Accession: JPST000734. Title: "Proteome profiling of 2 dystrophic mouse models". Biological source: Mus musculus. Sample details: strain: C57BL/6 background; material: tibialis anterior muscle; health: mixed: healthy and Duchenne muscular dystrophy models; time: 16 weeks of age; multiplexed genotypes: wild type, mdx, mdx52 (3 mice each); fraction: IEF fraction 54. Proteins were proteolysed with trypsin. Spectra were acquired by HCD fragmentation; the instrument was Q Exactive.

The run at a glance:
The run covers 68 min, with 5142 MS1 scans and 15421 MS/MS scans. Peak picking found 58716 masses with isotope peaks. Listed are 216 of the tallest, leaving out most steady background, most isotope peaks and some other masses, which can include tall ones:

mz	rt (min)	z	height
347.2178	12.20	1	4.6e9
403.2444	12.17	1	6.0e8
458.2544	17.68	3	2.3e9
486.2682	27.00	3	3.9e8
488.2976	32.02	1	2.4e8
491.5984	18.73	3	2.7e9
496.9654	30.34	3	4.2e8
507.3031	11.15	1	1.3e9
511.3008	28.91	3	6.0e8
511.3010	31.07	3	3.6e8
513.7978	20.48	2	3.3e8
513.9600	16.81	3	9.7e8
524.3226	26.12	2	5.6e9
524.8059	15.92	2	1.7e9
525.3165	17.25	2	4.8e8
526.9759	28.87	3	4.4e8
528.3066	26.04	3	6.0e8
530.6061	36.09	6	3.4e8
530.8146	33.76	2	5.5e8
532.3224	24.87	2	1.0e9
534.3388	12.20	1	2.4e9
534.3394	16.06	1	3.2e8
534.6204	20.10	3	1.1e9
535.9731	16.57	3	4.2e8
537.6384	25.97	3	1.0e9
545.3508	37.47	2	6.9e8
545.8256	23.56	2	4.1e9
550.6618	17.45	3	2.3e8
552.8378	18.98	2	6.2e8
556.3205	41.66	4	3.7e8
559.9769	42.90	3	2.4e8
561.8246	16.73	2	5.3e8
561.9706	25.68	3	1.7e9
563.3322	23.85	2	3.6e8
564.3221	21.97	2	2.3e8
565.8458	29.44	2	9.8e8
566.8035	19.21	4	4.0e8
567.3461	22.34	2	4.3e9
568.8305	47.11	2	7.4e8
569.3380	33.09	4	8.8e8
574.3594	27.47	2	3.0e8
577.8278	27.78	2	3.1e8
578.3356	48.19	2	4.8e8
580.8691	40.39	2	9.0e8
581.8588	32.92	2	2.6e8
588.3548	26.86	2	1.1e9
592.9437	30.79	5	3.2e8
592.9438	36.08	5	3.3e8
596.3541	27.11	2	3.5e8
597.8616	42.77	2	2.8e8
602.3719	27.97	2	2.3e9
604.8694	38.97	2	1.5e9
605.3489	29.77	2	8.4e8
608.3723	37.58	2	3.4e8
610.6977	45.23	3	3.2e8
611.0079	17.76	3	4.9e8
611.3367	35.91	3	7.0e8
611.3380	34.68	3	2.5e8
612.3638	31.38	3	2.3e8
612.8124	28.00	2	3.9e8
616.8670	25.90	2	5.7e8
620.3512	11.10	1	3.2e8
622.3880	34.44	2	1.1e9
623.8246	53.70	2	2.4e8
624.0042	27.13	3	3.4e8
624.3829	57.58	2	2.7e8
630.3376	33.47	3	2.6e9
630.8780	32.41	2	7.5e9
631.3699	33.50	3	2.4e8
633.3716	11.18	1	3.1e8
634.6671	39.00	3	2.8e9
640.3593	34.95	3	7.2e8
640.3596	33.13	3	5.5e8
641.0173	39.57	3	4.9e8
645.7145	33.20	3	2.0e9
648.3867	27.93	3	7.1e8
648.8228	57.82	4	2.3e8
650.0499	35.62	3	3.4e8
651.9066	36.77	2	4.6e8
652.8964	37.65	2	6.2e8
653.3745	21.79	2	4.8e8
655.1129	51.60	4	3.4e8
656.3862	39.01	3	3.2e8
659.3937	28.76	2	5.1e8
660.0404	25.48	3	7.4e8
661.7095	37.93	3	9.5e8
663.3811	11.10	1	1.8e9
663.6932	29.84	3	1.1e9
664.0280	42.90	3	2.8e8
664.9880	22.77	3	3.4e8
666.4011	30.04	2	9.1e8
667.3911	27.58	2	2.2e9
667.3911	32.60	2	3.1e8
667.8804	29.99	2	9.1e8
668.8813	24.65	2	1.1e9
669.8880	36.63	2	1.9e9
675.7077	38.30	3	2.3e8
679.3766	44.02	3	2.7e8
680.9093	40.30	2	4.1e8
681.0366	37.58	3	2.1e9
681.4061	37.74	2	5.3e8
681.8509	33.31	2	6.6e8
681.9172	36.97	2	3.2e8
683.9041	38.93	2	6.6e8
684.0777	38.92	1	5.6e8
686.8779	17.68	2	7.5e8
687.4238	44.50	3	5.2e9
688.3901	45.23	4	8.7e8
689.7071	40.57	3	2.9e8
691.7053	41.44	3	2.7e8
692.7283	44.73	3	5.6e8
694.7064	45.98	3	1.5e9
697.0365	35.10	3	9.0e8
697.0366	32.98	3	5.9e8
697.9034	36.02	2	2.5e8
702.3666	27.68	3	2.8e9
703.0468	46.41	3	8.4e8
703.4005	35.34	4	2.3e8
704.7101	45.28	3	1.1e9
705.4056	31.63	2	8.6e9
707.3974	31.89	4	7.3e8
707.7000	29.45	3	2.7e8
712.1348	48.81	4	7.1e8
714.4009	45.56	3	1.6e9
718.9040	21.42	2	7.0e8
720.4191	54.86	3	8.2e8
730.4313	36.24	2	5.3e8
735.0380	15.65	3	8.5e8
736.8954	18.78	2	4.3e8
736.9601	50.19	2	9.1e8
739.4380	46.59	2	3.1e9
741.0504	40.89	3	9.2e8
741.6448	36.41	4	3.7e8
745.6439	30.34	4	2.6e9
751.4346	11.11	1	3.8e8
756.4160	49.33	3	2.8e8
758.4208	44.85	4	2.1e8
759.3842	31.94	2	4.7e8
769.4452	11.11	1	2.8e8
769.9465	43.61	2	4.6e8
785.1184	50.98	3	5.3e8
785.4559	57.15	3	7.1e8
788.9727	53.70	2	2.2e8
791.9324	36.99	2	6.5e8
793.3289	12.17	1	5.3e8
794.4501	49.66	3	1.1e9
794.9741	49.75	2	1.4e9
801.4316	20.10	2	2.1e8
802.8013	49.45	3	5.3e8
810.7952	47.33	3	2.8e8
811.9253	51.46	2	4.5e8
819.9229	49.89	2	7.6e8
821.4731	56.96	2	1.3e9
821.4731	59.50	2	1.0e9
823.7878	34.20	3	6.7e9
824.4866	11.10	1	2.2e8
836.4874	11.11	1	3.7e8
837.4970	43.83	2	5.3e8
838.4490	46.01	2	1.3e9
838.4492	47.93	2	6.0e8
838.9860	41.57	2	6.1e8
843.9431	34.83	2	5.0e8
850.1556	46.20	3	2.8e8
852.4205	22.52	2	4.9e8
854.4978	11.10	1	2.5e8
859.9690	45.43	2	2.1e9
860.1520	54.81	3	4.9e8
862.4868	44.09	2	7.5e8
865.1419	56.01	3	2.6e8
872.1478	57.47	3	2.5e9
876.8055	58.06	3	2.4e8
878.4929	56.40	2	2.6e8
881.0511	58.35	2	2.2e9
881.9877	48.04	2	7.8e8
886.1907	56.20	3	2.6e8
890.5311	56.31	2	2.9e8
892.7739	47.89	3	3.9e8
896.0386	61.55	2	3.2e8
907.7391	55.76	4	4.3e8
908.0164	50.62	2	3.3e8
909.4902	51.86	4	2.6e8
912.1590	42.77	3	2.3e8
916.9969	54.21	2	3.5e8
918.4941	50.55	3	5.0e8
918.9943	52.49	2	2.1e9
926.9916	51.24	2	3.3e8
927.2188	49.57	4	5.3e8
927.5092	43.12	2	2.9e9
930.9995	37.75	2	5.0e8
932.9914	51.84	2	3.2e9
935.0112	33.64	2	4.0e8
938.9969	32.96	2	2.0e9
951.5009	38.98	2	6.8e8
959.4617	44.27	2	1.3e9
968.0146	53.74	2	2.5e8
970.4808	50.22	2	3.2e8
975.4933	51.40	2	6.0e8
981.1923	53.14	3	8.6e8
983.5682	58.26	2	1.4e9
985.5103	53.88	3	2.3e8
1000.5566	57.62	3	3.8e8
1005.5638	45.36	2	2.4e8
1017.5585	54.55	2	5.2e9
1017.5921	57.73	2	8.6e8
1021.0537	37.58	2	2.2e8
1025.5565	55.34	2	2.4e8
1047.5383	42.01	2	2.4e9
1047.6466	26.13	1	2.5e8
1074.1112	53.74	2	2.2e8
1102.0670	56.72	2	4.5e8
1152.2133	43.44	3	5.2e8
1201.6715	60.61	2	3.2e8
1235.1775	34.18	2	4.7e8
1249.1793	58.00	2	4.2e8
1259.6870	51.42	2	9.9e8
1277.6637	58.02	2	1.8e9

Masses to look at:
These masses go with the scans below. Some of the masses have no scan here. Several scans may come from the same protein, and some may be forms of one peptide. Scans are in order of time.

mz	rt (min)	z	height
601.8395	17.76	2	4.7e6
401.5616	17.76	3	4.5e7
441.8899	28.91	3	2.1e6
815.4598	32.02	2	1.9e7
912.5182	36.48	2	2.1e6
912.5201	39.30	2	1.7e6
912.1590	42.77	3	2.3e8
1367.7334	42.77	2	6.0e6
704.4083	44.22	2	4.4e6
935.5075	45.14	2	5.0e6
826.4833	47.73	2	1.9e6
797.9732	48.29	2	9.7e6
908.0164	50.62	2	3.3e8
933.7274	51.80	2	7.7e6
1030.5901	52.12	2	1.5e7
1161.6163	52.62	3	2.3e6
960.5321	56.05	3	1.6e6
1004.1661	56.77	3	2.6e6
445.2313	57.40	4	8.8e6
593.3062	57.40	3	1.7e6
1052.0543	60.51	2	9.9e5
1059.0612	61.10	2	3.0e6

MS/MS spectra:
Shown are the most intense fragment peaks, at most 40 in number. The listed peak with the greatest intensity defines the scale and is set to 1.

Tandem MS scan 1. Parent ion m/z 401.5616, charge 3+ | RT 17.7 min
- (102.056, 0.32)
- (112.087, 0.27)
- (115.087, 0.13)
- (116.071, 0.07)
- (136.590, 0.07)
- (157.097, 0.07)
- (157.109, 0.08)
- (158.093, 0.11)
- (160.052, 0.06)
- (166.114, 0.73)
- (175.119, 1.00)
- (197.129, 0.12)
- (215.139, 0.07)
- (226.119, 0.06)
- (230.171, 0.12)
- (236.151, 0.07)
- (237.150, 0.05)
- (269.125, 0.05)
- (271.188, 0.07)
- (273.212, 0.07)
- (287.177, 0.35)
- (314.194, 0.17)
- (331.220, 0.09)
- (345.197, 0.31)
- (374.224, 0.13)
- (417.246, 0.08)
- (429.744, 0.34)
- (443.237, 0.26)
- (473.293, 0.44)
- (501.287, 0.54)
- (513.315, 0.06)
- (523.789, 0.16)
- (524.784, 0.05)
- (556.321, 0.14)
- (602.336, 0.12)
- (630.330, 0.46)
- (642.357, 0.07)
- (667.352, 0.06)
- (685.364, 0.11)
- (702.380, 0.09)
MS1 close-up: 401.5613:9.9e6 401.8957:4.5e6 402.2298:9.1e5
Best hit: (+229.16)-DGVEIERR
Reliability: almost certain
Matched peaks: immonium E 102.06; immonium R-NH3 112.09; GV internal 157.10; y_1-H2O+ 157.11; y_1-NH3+ 158.09; y_2++ 166.11; y_1+ 175.12; cleaved tag 230.17; y_4++ 287.18; y_2-NH3+ 314.19; y_2+ 331.22; b_1+ 345.20; a_2+ 374.22; y_7++ 429.74; y_3-NH3+ 443.24; a_3+ 473.29; b_3+ 501.29; y_4-NH3+ 556.32; a_4+ 602.34; b_4+ 630.33; y_5-NH3+ 685.36

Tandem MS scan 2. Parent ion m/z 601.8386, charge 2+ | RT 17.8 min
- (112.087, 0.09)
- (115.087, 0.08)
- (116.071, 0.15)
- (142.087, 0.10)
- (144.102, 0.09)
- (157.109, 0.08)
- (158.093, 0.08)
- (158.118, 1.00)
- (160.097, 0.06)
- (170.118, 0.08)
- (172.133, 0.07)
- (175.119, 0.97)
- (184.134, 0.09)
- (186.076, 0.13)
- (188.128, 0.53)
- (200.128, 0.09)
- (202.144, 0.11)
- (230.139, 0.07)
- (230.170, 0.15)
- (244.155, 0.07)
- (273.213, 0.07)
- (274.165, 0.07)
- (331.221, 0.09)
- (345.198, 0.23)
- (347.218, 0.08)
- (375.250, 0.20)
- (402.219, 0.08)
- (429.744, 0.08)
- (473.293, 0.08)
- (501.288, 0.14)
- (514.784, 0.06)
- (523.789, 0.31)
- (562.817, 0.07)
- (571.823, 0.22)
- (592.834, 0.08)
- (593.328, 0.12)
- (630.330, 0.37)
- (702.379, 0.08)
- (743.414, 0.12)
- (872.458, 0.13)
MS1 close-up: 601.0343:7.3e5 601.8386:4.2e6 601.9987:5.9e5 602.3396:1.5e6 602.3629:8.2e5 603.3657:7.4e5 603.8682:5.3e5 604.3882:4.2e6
The same neutral mass as scan 1, in a different charge state and at about the same time. Recurring here: that scan's b_1+, b_3+, b_4+, y_1+, y_2+ and y_7++.
Best hit: (+229.16)-DGVEIERR
Reliability: almost certain
Matched peaks: immonium R-NH3 112.09; y_1-H2O+ 157.11; y_1-NH3+ 158.09; y_1+ 175.12; cleaved tag 230.17; y_2+ 331.22; b_1+ 345.20; b_2+ 402.22; y_7++ 429.74; a_3+ 473.29; b_3+ 501.29; b_7++ 514.78; p-H2O++ 592.83; p-NH3++ 593.33; b_4+ 630.33; b_5+ 743.41; b_6+ 872.46

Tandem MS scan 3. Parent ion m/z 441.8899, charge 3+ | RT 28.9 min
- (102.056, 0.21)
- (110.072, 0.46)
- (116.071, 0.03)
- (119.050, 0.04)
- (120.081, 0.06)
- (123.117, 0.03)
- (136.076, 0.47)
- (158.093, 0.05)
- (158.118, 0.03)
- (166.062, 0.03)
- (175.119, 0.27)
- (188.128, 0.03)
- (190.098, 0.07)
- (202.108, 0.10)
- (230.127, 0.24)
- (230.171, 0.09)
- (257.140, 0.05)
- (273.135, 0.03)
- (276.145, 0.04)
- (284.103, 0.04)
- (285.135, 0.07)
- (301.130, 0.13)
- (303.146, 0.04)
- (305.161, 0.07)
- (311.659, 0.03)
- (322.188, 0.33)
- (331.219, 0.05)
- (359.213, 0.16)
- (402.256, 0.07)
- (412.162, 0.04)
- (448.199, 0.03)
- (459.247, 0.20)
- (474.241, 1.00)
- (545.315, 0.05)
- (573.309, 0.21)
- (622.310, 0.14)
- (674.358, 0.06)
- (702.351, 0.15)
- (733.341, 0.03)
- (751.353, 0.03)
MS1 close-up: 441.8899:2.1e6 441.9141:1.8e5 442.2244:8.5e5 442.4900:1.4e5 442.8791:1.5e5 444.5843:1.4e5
Best hit: (+229.16)-EN(+0.98)VEYHFR
Reliability: almost certain
Matched peaks: immonium E 102.06; immonium H 110.07; immonium F 120.08; immonium Y 136.08; y_1-NH3+ 158.09; y_1+ 175.12; y_3++ 230.13; cleaved tag 230.17; HF-CO internal 257.14; YH-CO internal 273.14; HF internal 285.14; YH internal 301.13; y_4-NH3++ 303.15; y_2-NH3+ 305.16; y_4++ 311.66; y_2+ 322.19; a_1+ 331.22; b_1+ 359.21; YHF internal 448.20; y_3+ 459.25; b_2+ 474.24; a_3+ 545.32; b_3+ 573.31; y_4+ 622.31; a_4+ 674.36; b_4+ 702.35; y_5-H2O+ 733.34; y_5+ 751.35

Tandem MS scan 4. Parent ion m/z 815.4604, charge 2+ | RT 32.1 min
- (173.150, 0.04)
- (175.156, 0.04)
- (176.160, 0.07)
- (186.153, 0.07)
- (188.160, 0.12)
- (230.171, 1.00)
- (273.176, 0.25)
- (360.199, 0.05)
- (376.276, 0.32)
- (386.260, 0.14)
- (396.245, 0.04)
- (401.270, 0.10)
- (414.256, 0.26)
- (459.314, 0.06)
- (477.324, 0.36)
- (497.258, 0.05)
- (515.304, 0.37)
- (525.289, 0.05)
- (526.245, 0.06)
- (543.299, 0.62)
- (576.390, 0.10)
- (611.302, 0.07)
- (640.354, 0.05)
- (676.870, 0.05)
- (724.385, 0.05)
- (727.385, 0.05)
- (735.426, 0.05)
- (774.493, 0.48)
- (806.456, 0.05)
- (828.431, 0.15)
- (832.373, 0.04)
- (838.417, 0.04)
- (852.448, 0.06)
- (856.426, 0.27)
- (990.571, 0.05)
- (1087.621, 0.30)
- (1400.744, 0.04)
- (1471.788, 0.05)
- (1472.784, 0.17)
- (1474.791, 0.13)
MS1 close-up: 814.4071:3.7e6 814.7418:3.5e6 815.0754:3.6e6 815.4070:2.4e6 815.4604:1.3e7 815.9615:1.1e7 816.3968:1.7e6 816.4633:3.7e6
Best hit: (+229.16)-PSEPSEPTVTK(+229.16)
Reliability: almost certain
Matched peaks: cleaved tag 230.17; y_1+ 376.28; a_2+ 386.26; b_2-H2O+ 396.25; b_2+ 414.26; y_2-H2O+ 459.31; y_2+ 477.32; a_3+ 515.30; b_3-H2O+ 525.29; b_3+ 543.30; y_3+ 576.39; PSEPTV internal 611.30; b_4+ 640.35; b_5+ 727.39; y_5+ 774.49; p-H2O++ 806.46; a_6+ 828.43; b_6-H2O+ 838.42; b_6+ 856.43; y_7+ 990.57; y_8+ 1087.62

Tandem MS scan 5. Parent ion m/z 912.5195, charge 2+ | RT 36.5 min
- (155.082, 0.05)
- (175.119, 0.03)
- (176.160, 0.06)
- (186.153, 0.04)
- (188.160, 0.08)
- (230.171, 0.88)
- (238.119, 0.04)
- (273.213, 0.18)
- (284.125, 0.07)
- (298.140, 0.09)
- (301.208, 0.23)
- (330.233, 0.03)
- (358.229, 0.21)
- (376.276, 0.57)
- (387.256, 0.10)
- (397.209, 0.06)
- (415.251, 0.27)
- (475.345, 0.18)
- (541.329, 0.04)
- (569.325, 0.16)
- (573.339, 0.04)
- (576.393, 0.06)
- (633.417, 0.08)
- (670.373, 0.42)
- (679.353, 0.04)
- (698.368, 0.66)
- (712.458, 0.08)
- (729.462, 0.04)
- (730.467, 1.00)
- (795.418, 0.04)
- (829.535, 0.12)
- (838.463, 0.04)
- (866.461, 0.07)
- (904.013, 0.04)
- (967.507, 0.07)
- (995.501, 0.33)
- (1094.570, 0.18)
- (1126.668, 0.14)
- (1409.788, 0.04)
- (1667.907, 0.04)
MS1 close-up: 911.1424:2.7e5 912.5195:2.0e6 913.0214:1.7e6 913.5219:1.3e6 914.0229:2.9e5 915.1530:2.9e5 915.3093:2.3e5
Best hit: (+229.16)-AGGPGEPAEVPGTVK(+229.16)
Reliability: almost certain
Matched peaks: GP internal 155.08; cleaved tag 230.17; a_1+ 273.21; PGE internal 284.13; EPA internal 298.14; b_1+ 301.21; a_2+ 330.23; b_2+ 358.23; y_1+ 376.28; a_3+ 387.26; PAEV internal 397.21; b_3+ 415.25; y_2+ 475.35; a_5+ 541.33; b_5+ 569.33; y_3+ 576.39; y_4+ 633.42; a_6+ 670.37; b_6+ 698.37; y_5-H2O+ 712.46; y_5+ 730.47; b_7+ 795.42; y_6+ 829.54; a_8+ 838.46; b_8+ 866.46; p-NH3++ 904.01; a_9+ 967.51; b_9+ 995.50; b_10+ 1094.57; y_9+ 1126.67; y_12+ 1409.79

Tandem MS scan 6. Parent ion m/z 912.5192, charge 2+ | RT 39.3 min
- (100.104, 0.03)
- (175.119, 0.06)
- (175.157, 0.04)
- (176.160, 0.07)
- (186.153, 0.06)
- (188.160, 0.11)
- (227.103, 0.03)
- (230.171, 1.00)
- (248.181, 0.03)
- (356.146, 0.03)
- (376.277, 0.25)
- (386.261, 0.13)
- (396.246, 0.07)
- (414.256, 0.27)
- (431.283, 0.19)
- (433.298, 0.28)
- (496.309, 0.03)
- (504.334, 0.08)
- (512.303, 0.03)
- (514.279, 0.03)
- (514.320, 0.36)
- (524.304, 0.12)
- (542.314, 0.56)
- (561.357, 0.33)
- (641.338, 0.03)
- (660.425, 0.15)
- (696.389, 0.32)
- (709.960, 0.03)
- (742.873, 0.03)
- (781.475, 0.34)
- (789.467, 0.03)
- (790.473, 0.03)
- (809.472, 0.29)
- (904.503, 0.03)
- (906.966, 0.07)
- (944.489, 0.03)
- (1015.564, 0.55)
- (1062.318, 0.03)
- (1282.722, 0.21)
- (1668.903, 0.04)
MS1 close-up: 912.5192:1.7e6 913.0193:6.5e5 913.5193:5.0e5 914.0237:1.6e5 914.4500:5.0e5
Best hit: (+229.16)-PSQPGIPEEVGAGK(+229.16)
Reliability: almost certain
Matched peaks: PE internal 227.10; cleaved tag 230.17; PEE internal 356.15; y_1+ 376.28; a_2+ 386.26; b_2-H2O+ 396.25; b_2+ 414.26; y_2+ 433.30; y_3+ 504.33; a_3+ 514.32; b_3-H2O+ 524.30; b_3+ 542.31; y_4+ 561.36; y_5+ 660.43; b_5+ 696.39; a_6+ 781.48; y_6+ 789.47; b_6+ 809.47; y_8+ 1015.56; y_11+ 1282.72

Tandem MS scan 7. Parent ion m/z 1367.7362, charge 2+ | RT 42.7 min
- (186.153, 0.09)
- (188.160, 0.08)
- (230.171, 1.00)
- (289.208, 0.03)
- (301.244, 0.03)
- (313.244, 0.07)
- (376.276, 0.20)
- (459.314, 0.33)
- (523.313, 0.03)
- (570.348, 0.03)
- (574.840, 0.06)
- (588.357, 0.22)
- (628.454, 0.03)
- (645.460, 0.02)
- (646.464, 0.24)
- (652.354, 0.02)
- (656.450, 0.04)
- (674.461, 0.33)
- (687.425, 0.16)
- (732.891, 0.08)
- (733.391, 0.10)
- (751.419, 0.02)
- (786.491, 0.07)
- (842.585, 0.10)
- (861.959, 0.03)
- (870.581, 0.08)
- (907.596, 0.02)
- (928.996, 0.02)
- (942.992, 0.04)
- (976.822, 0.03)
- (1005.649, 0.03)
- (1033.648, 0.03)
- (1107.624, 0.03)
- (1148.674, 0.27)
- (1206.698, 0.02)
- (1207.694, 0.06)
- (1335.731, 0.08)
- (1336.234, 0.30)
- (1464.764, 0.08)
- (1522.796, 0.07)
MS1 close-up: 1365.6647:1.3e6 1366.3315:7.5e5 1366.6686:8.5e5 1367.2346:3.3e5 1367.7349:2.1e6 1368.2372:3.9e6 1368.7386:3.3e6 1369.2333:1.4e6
Best hit: (+229.16)-SK(+229.16)PVYDGGSDVTGYVVEM(+15.99)K(+229.16)
Reliability: almost certain
Matched peaks: cleaved tag 230.17; a_1+ 289.21; y_1+ 376.28; y_2-CH4SO+ 459.31; y_2+ 523.31; y_3-CH4SO+ 588.36; a_2+ 646.46; y_3+ 652.35; b_2-H2O+ 656.45; b_2+ 674.46; y_4-CH4SO+ 687.43; b_10++ 732.89; b_10++ M+1 733.39; y_4+ 751.42; y_5-CH4SO+ 786.49; a_4+ 842.59; b_4+ 870.58; b_14++ 942.99; a_5+ 1005.65; b_5+ 1033.65; y_8-CH4SO+ 1107.62; b_6+ 1148.67; y_9-CH4SO+ 1206.70; p-CH4SO++ 1335.73; b_10+ 1464.76; y_13-CH4SO+ 1522.80

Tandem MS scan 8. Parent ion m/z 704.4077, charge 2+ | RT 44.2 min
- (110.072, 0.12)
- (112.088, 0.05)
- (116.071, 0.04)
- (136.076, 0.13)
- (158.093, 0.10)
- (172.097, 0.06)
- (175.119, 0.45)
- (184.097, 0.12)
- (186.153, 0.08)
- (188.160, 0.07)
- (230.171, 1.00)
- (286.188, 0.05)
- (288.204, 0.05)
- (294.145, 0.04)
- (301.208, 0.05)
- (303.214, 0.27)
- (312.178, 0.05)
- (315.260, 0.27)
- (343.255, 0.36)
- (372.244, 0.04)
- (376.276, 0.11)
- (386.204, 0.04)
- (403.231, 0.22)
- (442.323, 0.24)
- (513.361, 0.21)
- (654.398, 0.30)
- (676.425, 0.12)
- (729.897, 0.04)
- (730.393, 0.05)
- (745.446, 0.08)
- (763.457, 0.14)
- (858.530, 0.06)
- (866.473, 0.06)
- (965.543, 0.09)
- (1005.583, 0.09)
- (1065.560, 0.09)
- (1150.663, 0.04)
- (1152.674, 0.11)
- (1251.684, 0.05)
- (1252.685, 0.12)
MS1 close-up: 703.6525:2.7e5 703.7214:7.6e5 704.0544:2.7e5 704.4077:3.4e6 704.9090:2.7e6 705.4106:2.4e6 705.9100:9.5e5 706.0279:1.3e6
Best hit: (+229.16)-IVAYSIEK(+100.02)R
Reliability: highly likely
Matched peaks: immonium R-NH3 112.09; immonium Y 136.08; y_1-NH3+ 158.09; y_1+ 175.12; cleaved tag 230.17; a_1+ 315.26; b_1+ 343.26; y_2-NH3+ 386.20; y_2+ 403.23; b_2+ 442.32; b_3+ 513.36; b_4+ 676.43; b_5-H2O+ 745.45; b_5+ 763.46; b_6-H2O+ 858.53; b_7+ 1005.58; y_8+ 1065.56

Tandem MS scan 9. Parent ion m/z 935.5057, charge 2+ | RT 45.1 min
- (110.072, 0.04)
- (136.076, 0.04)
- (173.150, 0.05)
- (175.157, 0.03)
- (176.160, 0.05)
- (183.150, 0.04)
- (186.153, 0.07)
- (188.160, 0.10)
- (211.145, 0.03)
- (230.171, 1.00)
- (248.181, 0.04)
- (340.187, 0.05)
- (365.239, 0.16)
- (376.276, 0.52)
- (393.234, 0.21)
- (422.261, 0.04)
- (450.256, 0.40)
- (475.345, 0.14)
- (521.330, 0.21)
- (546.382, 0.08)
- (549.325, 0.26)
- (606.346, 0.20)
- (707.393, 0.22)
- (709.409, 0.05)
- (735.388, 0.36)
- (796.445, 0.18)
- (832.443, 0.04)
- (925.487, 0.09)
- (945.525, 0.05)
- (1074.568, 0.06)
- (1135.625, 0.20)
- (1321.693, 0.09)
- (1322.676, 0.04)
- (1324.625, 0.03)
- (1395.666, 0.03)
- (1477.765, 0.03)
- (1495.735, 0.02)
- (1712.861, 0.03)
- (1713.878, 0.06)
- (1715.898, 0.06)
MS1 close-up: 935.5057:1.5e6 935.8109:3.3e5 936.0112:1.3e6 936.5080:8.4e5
Best hit: (+229.16)-YGVGEPLESM(+31.99)AVK(+229.16)
Reliability: highly likely
Matched peaks: immonium Y 136.08; PL-CO internal 183.15; PL internal 211.15; cleaved tag 230.17; EPL internal 340.19; a_1+ 365.24; y_1+ 376.28; b_1+ 393.23; a_2+ 422.26; b_2+ 450.26; y_2+ 475.35; a_3+ 521.33; y_3+ 546.38; b_3+ 549.33; b_4+ 606.35; a_5+ 707.39; y_4+ 709.41; b_5+ 735.39; y_5+ 796.45; b_6+ 832.44; y_6+ 925.49; b_7+ 945.53; b_8+ 1074.57; y_8+ 1135.63; y_10+ 1321.69; b_10+ 1324.63; b_11+ 1395.67

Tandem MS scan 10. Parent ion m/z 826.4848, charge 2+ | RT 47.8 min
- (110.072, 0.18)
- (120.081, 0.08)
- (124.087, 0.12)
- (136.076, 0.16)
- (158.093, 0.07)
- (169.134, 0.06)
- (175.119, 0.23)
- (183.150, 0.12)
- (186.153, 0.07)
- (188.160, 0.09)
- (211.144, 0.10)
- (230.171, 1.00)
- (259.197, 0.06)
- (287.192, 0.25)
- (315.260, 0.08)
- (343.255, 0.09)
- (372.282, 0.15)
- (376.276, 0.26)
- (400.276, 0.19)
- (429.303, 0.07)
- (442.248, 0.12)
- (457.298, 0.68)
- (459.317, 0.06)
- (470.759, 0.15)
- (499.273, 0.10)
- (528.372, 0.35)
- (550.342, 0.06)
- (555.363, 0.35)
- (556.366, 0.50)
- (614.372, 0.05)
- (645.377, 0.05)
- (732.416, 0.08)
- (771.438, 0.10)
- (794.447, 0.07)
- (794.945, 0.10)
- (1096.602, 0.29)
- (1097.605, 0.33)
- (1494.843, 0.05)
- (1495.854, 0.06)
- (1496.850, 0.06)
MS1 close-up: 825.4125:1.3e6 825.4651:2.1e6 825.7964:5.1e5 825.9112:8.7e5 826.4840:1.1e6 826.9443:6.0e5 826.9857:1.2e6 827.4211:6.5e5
Best hit: (+229.16)-GLGVPVESEPIVAR
Reliability: almost certain
Matched peaks: y_1-NH3+ 158.09; y_1+ 175.12; PI-CO internal 183.15; PI internal 211.14; cleaved tag 230.17; a_1+ 259.20; b_1+ 287.19; a_2+ 372.28; b_2+ 400.28; a_3+ 429.30; b_3+ 457.30; a_4+ 528.37; y_5+ 555.36; b_4+ 556.37; y_7+ 771.44; y_10+ 1096.60; b_9+ 1097.61

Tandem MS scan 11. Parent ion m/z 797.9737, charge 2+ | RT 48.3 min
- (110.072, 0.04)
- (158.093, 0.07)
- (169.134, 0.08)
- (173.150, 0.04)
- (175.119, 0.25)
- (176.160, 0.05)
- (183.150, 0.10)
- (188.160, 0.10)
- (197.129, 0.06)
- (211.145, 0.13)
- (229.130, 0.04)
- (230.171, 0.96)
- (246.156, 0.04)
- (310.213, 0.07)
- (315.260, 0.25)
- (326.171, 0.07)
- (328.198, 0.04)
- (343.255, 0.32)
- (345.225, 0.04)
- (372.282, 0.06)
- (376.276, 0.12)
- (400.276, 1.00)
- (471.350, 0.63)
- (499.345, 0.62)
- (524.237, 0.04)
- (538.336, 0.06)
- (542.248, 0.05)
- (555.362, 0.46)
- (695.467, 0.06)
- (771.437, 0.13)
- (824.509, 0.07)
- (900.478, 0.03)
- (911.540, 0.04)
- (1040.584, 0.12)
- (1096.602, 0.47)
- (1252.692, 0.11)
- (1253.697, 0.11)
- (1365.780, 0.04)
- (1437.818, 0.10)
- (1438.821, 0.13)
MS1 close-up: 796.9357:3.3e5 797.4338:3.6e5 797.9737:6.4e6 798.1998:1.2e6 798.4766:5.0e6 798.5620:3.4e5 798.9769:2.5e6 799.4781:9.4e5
Relative to scan 10, the neutral mass is about 57.02 Da lighter. The peaks in common include scan 10's y_1+, y_5+, y_7+ and y_10+. Shifted by that mass: that scan's b_2+ to 343.26 (b_1+ here), b_3+ to 400.28 (b_2+ here), b_4+ to 499.35 (b_3+ here), b_9+ to 1040.58 (b_8+ here).
Best hit: (+229.16)-LGVPVESEPIVAR
Reliability: almost certain
Matched peaks: y_1-NH3+ 158.09; VP-CO internal 169.13; y_1+ 175.12; PI-CO internal 183.15; VP internal 197.13; PI internal 211.15; y_2-NH3+ 229.13; cleaved tag 230.17; y_2+ 246.16; PIV internal 310.21; a_1+ 315.26; PVE internal 326.17; y_3-NH3+ 328.20; b_1+ 343.26; y_3+ 345.23; a_2+ 372.28; b_2+ 400.28; a_3+ 471.35; b_3+ 499.35; y_5-NH3+ 538.34; PVESE internal 542.25; y_5+ 555.36; b_5+ 695.47; y_7+ 771.44; b_6+ 824.51; y_8+ 900.48; b_7+ 911.54; b_8+ 1040.58; y_10+ 1096.60; y_12+ 1252.69; y_12+ M+1 1253.70

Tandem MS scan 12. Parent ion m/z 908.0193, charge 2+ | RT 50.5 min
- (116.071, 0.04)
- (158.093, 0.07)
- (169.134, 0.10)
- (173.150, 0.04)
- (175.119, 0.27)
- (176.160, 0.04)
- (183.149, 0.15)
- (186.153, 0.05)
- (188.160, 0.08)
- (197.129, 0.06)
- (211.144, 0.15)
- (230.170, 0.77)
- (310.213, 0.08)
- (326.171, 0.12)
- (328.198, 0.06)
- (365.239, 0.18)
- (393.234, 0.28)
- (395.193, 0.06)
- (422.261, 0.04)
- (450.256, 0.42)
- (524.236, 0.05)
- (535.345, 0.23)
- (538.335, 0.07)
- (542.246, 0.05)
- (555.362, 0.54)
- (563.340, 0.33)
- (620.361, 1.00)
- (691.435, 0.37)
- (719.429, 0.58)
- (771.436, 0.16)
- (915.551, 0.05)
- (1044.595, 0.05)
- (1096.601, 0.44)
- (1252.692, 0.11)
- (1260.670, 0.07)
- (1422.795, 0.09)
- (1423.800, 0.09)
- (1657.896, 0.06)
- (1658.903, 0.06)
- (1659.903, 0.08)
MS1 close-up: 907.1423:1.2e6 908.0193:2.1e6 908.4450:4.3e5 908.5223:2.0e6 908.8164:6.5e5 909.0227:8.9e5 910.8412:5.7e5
Compared with scan 10, the neutral mass is about 163.07 Da heavier. The peaks in common include that scan's y_1+, y_5+, y_7+ and y_10+. Moved by the same mass: scan 10's b_1+ to 450.26 (b_2+ here), b_2+ to 563.34 (b_3+ here), b_3+ to 620.36 (b_4+ here), b_4+ to 719.43 (b_5+ here), b_9+ to 1260.67 (b_10+ here).
Best hit: (+229.16)-YGLGVPVESEPIVAR
Reliability: almost certain
Matched peaks: y_1-NH3+ 158.09; VP-CO internal 169.13; y_1+ 175.12; PI-CO internal 183.15; VP internal 197.13; PI internal 211.14; cleaved tag 230.17; PIV internal 310.21; PVE internal 326.17; y_3-NH3+ 328.20; a_1+ 365.24; b_1+ 393.23; a_2+ 422.26; b_2+ 450.26; a_3+ 535.35; y_5-NH3+ 538.34; PVESE internal 542.25; y_5+ 555.36; b_3+ 563.34; b_4+ 620.36; a_5+ 691.44; b_5+ 719.43; y_7+ 771.44; b_7+ 915.55; b_8+ 1044.60; y_10+ 1096.60; y_12+ 1252.69; b_10+ 1260.67; y_14+ 1422.80; y_14+ M+1 1423.80

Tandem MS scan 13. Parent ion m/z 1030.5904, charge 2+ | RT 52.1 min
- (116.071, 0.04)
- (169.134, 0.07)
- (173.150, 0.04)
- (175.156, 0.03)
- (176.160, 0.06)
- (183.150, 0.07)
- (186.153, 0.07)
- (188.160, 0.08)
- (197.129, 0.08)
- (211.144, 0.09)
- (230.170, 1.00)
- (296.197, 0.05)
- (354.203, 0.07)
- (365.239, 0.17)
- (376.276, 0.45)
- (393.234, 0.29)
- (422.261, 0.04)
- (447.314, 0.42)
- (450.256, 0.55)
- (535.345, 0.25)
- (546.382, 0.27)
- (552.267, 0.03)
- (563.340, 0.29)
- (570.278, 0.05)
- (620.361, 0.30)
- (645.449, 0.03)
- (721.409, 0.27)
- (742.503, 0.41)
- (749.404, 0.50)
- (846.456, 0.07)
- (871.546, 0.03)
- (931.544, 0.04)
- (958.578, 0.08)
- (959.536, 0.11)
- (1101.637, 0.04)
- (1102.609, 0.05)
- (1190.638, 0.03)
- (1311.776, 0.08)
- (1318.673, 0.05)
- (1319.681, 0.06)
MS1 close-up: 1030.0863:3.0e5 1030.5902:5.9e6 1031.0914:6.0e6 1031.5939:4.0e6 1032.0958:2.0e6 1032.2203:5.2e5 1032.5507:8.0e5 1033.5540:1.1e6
Best hit: (+229.16)-YGIGEPLE(+14.02)SEPVVAK(+229.16)
Reliability: highly likely
Matched peaks: PV-CO internal 169.13; PL-CO internal 183.15; PV internal 197.13; PL internal 211.14; cleaved tag 230.17; PVV internal 296.20; PLE(+14.02) internal 354.20; a_1+ 365.24; y_1+ 376.28; b_1+ 393.23; a_2+ 422.26; y_2+ 447.31; b_2+ 450.26; a_3+ 535.35; y_3+ 546.38; b_3+ 563.34; PLE(+14.02)SE internal 570.28; b_4+ 620.36; y_4+ 645.45; a_5+ 721.41; y_5+ 742.50; b_5+ 749.40; b_6+ 846.46; y_6+ 871.55; a_7+ 931.54; y_7+ 958.58; b_7+ 959.54; y_8+ 1101.64; b_8+ 1102.61; y_10+ 1311.78; b_10+ 1318.67; b_10+ M+1 1319.68

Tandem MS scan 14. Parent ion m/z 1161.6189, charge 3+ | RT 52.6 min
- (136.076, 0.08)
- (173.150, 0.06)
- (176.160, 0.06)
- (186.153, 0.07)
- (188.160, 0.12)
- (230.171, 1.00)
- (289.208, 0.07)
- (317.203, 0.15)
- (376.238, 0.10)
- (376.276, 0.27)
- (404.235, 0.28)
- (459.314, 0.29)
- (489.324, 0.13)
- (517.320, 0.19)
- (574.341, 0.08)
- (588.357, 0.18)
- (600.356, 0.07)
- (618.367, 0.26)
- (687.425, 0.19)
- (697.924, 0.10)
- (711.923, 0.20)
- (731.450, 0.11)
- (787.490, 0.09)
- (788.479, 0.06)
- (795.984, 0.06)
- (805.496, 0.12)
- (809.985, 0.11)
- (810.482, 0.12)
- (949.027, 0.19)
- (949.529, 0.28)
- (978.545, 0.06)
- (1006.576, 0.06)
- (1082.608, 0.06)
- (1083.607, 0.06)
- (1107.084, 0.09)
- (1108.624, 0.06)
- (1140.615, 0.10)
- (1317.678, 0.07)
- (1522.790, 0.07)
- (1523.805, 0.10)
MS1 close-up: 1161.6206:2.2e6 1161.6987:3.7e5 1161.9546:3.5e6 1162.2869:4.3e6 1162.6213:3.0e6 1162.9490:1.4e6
Best hit: (+229.16)-SSITLGW(+3.99)SK(+229.16)PVYDGGSDVTGYVVEM(+15.99)K(+229.16)
Reliability: about even
Matched peaks: immonium Y 136.08; cleaved tag 230.17; a_1+ 289.21; b_1+ 317.20; a_2+ 376.24; y_1+ 376.28; b_2+ 404.24; y_2-CH4SO+ 459.31; a_3+ 489.32; b_3+ 517.32; y_3-CH4SO+ 588.36; b_4-H2O+ 600.36; b_4+ 618.37; y_4-CH4SO+ 687.43; b_9++ 711.92; b_5+ 731.45; b_6+ 788.48; b_11++ 809.99; b_11++ M+1 810.48; b_13++ 949.03; b_13++ M+1 949.53; b_7+ 978.55; y_7-CH4SO+ 1006.58; b_17++ 1107.08; y_13-CH4SO+ 1522.79; y_13-CH4SO+ M+1 1523.81

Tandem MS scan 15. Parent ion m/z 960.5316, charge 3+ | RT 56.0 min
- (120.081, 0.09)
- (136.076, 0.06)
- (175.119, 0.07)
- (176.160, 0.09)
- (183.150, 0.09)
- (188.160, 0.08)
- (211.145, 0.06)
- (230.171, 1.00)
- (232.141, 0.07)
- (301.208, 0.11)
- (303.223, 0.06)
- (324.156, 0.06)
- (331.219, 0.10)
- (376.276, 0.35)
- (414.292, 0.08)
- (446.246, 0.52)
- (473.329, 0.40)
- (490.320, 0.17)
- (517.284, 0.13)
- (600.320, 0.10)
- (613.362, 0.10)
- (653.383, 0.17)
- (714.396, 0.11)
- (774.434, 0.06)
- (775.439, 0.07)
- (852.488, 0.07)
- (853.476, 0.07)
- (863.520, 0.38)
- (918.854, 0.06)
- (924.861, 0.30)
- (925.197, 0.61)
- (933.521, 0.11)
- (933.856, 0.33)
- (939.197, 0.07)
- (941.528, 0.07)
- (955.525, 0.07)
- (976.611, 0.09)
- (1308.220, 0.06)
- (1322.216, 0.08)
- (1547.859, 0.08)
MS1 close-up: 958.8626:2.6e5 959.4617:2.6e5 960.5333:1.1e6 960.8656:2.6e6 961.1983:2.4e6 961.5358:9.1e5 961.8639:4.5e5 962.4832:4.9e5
Best hit: (+229.16)-TDAM(+15.99)RLLERPPEFTLPLYNK(+229.16) with an M+1 precursor
Reliability: highly likely
Matched peaks: immonium F 120.08; immonium Y 136.08; cleaved tag 230.17; a_1+ 303.22; PPE internal 324.16; b_1+ 331.22; y_1+ 376.28; b_2+ 446.25; y_2+ 490.32; b_3+ 517.28; b_4-CH4SO+ 600.32; y_3+ 653.38; y_11++ 774.43; y_12++ 852.49; y_5+ 863.52; y_6+ 976.61; y_11+ 1547.86

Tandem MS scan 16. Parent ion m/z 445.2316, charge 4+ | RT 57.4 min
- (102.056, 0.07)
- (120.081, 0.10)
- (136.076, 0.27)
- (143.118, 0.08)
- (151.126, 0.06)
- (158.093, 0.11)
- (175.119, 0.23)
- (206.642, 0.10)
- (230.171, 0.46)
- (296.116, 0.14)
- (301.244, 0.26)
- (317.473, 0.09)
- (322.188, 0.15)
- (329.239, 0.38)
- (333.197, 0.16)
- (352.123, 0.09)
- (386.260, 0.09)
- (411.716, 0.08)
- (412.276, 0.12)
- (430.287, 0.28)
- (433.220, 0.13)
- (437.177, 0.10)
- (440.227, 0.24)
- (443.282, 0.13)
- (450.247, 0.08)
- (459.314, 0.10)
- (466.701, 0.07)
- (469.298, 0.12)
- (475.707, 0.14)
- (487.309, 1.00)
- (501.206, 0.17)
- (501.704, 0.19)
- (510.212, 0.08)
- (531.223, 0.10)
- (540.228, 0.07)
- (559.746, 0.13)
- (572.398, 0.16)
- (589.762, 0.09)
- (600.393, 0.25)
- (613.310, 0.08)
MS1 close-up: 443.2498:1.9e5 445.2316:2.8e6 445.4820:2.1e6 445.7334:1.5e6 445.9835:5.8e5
Best hit: (+229.16)-VTGLVEGLEYQFR and a calcium ion in place of two protons (+37.947 Da), position not fixed by the fragments
Reliability: highly likely
Matched peaks: immonium E 102.06; immonium F 120.08; immonium Y 136.08; y_1-NH3+ 158.09; y_1+ 175.12; cleaved tag 230.17; a_1+ 301.24; y_2+ 322.19; b_1+ 329.24; b_2-H2O+ 412.28; b_2+ 430.29; y_3-NH3+ 433.22; y_3+ 450.25; a_3+ 459.31; y_7-H2O++ 466.70; b_3-H2O+ 469.30; y_7++ 475.71; b_3+ 487.31; y_8-H2O++ 531.22; y_8++ 540.23; a_4+ 572.40; y_9++ 589.76; b_4+ 600.39; y_4+ 613.31

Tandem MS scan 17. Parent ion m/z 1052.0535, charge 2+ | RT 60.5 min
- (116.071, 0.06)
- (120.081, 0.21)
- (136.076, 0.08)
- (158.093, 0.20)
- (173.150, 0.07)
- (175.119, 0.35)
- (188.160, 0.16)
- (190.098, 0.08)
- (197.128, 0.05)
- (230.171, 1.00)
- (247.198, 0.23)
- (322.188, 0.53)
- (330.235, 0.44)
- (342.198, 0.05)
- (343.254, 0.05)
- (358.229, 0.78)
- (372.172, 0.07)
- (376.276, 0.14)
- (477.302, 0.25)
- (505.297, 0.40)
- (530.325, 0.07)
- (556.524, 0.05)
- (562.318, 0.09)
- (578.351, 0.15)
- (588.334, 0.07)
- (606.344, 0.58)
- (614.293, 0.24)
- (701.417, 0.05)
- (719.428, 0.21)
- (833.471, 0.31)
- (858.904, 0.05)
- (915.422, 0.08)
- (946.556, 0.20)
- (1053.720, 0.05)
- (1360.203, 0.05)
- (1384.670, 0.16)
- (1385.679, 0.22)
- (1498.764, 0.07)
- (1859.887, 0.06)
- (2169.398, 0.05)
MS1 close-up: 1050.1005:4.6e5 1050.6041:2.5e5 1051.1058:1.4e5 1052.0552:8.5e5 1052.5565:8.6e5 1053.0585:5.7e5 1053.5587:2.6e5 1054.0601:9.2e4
Best hit: (+229.16)-QFTIGGLLEATEYEFR
Reliability: almost certain
Matched peaks: immonium F 120.08; immonium Y 136.08; y_1-NH3+ 158.09; y_1+ 175.12; cleaved tag 230.17; y_2+ 322.19; a_1+ 330.24; b_1+ 358.23; a_2+ 477.30; b_2+ 505.30; a_3+ 578.35; b_3-H2O+ 588.33; b_3+ 606.34; y_4+ 614.29; b_4-H2O+ 701.42; b_4+ 719.43; b_6+ 833.47; y_7+ 915.42; b_7+ 946.56; y_12+ 1384.67; y_12+ M+1 1385.68

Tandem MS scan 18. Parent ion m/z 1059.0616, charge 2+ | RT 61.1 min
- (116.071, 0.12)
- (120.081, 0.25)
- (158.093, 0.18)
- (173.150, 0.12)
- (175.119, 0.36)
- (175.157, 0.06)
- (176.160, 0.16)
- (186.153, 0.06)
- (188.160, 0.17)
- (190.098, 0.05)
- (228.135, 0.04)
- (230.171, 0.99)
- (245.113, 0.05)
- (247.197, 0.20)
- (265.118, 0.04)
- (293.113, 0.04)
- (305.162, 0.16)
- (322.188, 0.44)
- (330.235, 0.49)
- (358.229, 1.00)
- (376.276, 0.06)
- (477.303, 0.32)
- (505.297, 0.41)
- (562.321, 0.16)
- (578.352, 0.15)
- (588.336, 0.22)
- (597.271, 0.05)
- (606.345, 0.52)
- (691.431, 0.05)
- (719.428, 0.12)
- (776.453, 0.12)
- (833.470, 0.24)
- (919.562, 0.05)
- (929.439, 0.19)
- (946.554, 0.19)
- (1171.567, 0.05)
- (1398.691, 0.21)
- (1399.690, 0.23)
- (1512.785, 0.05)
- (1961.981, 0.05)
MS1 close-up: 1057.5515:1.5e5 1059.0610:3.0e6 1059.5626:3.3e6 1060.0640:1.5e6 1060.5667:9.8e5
Compared with scan 17, the neutral mass is about 14.02 Da heavier. The peaks in common include that scan's b_1+, b_2+, b_3+, b_4+, b_6+, b_7+, y_1+ and y_2+. Moved by the same mass: scan 17's y_7+ to 929.44, y_12+ to 1398.69.
Best hit: (+229.16)-QFTIGGLLEATE(+14.02)YEFR
Reliability: more likely than not
Other candidates: (+229.16)-QFTIGGLLEATEYE(+14.02)FR (less likely)
The fragments leave the site open.
Matched peaks, taking the likeliest candidate: immonium F 120.08; y_1-NH3+ 158.09; y_1+ 175.12; IGG internal 228.14; cleaved tag 230.17; TE(+14.02) internal 245.11; YE-CO internal 265.12; YE internal 293.11; y_2-NH3+ 305.16; y_2+ 322.19; a_1+ 330.24; b_1+ 358.23; a_2+ 477.30; b_2+ 505.30; a_3+ 578.35; b_3-H2O+ 588.34; y_4-NH3+ 597.27; b_3+ 606.35; a_4+ 691.43; b_4+ 719.43; b_5+ 776.45; b_6+ 833.47; y_7+ 929.44; b_7+ 946.55; y_9+ 1171.57; y_12+ 1398.69; y_12+ M+1 1399.69

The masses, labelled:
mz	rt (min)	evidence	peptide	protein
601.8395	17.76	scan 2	(+229.16)-DGVEIERR	Ttn
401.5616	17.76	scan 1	(+229.16)-DGVEIERR	Ttn
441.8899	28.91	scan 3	(+229.16)-EN(+0.98)VEYHFR	Ttn
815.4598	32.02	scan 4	(+229.16)-PSEPSEPTVTK(+229.16)	Ttn
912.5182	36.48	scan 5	(+229.16)-AGGPGEPAEVPGTVK(+229.16)	Ttn
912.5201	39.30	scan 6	(+229.16)-PSQPGIPEEVGAGK(+229.16)	Ttn
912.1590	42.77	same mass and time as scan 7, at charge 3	(+229.16)-SK(+229.16)PVYDGGSDVTGYVVEM(+15.99)K(+229.16)	Ttn
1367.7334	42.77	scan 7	(+229.16)-SK(+229.16)PVYDGGSDVTGYVVEM(+15.99)K(+229.16)	Ttn
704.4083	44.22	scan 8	(+229.16)-IVAYSIEK(+100.02)R	Ttn
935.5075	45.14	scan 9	(+229.16)-YGVGEPLESM(+31.99)AVK(+229.16)	Ttn
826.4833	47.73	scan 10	(+229.16)-GLGVPVESEPIVAR	Ttn
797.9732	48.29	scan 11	(+229.16)-LGVPVESEPIVAR	Ttn
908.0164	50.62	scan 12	(+229.16)-YGLGVPVESEPIVAR	Ttn
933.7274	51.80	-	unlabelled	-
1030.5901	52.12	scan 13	(+229.16)-YGIGEPLE(+14.02)SEPVVAK(+229.16)	Ttn
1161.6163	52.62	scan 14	(+229.16)-SSITLGW(+3.99)SK(+229.16)PVYDGGSDVTGYVVEM(+15.99)K(+229.16) (only a guess)	Ttn, if the peptide is right
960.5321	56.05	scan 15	(+229.16)-TDAM(+15.99)RLLERPPEFTLPLYNK(+229.16) with an M+1 precursor	Ttn
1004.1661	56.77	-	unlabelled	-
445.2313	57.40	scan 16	(+229.16)-VTGLVEGLEYQFR and a calcium ion in place of two protons (+37.947 Da), position not fixed by the fragments	Ttn
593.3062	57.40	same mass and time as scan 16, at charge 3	(+229.16)-VTGLVEGLEYQFR, carrying a calcium ion in place of two protons (+37.947 Da) at an undetermined site	Ttn
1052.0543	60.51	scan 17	(+229.16)-QFTIGGLLEATEYEFR	Ttn
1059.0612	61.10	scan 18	(+229.16)-QFTIGGLLEATE(+14.02)YEFR (site uncertain)	Ttn

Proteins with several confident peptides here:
- Scans 1, 2, 3, 4, 5, 6, 7, 8, 9, 10, 11, 12, 13, 15, 16, 17 and 18: 15 peptides of Titin (Ttn, A2ASS6). These scans cover residues 27752-27764, 28835-28849, 28977-28995, 29675-29683, 29784-29791, 30691-30703, 31009-31023, 31029-31042, 31901-31915, 32083-32090, 32278-32293, 32994-33004 and 33468-33487 of its 35213 residues. Scan 14 may belong here too.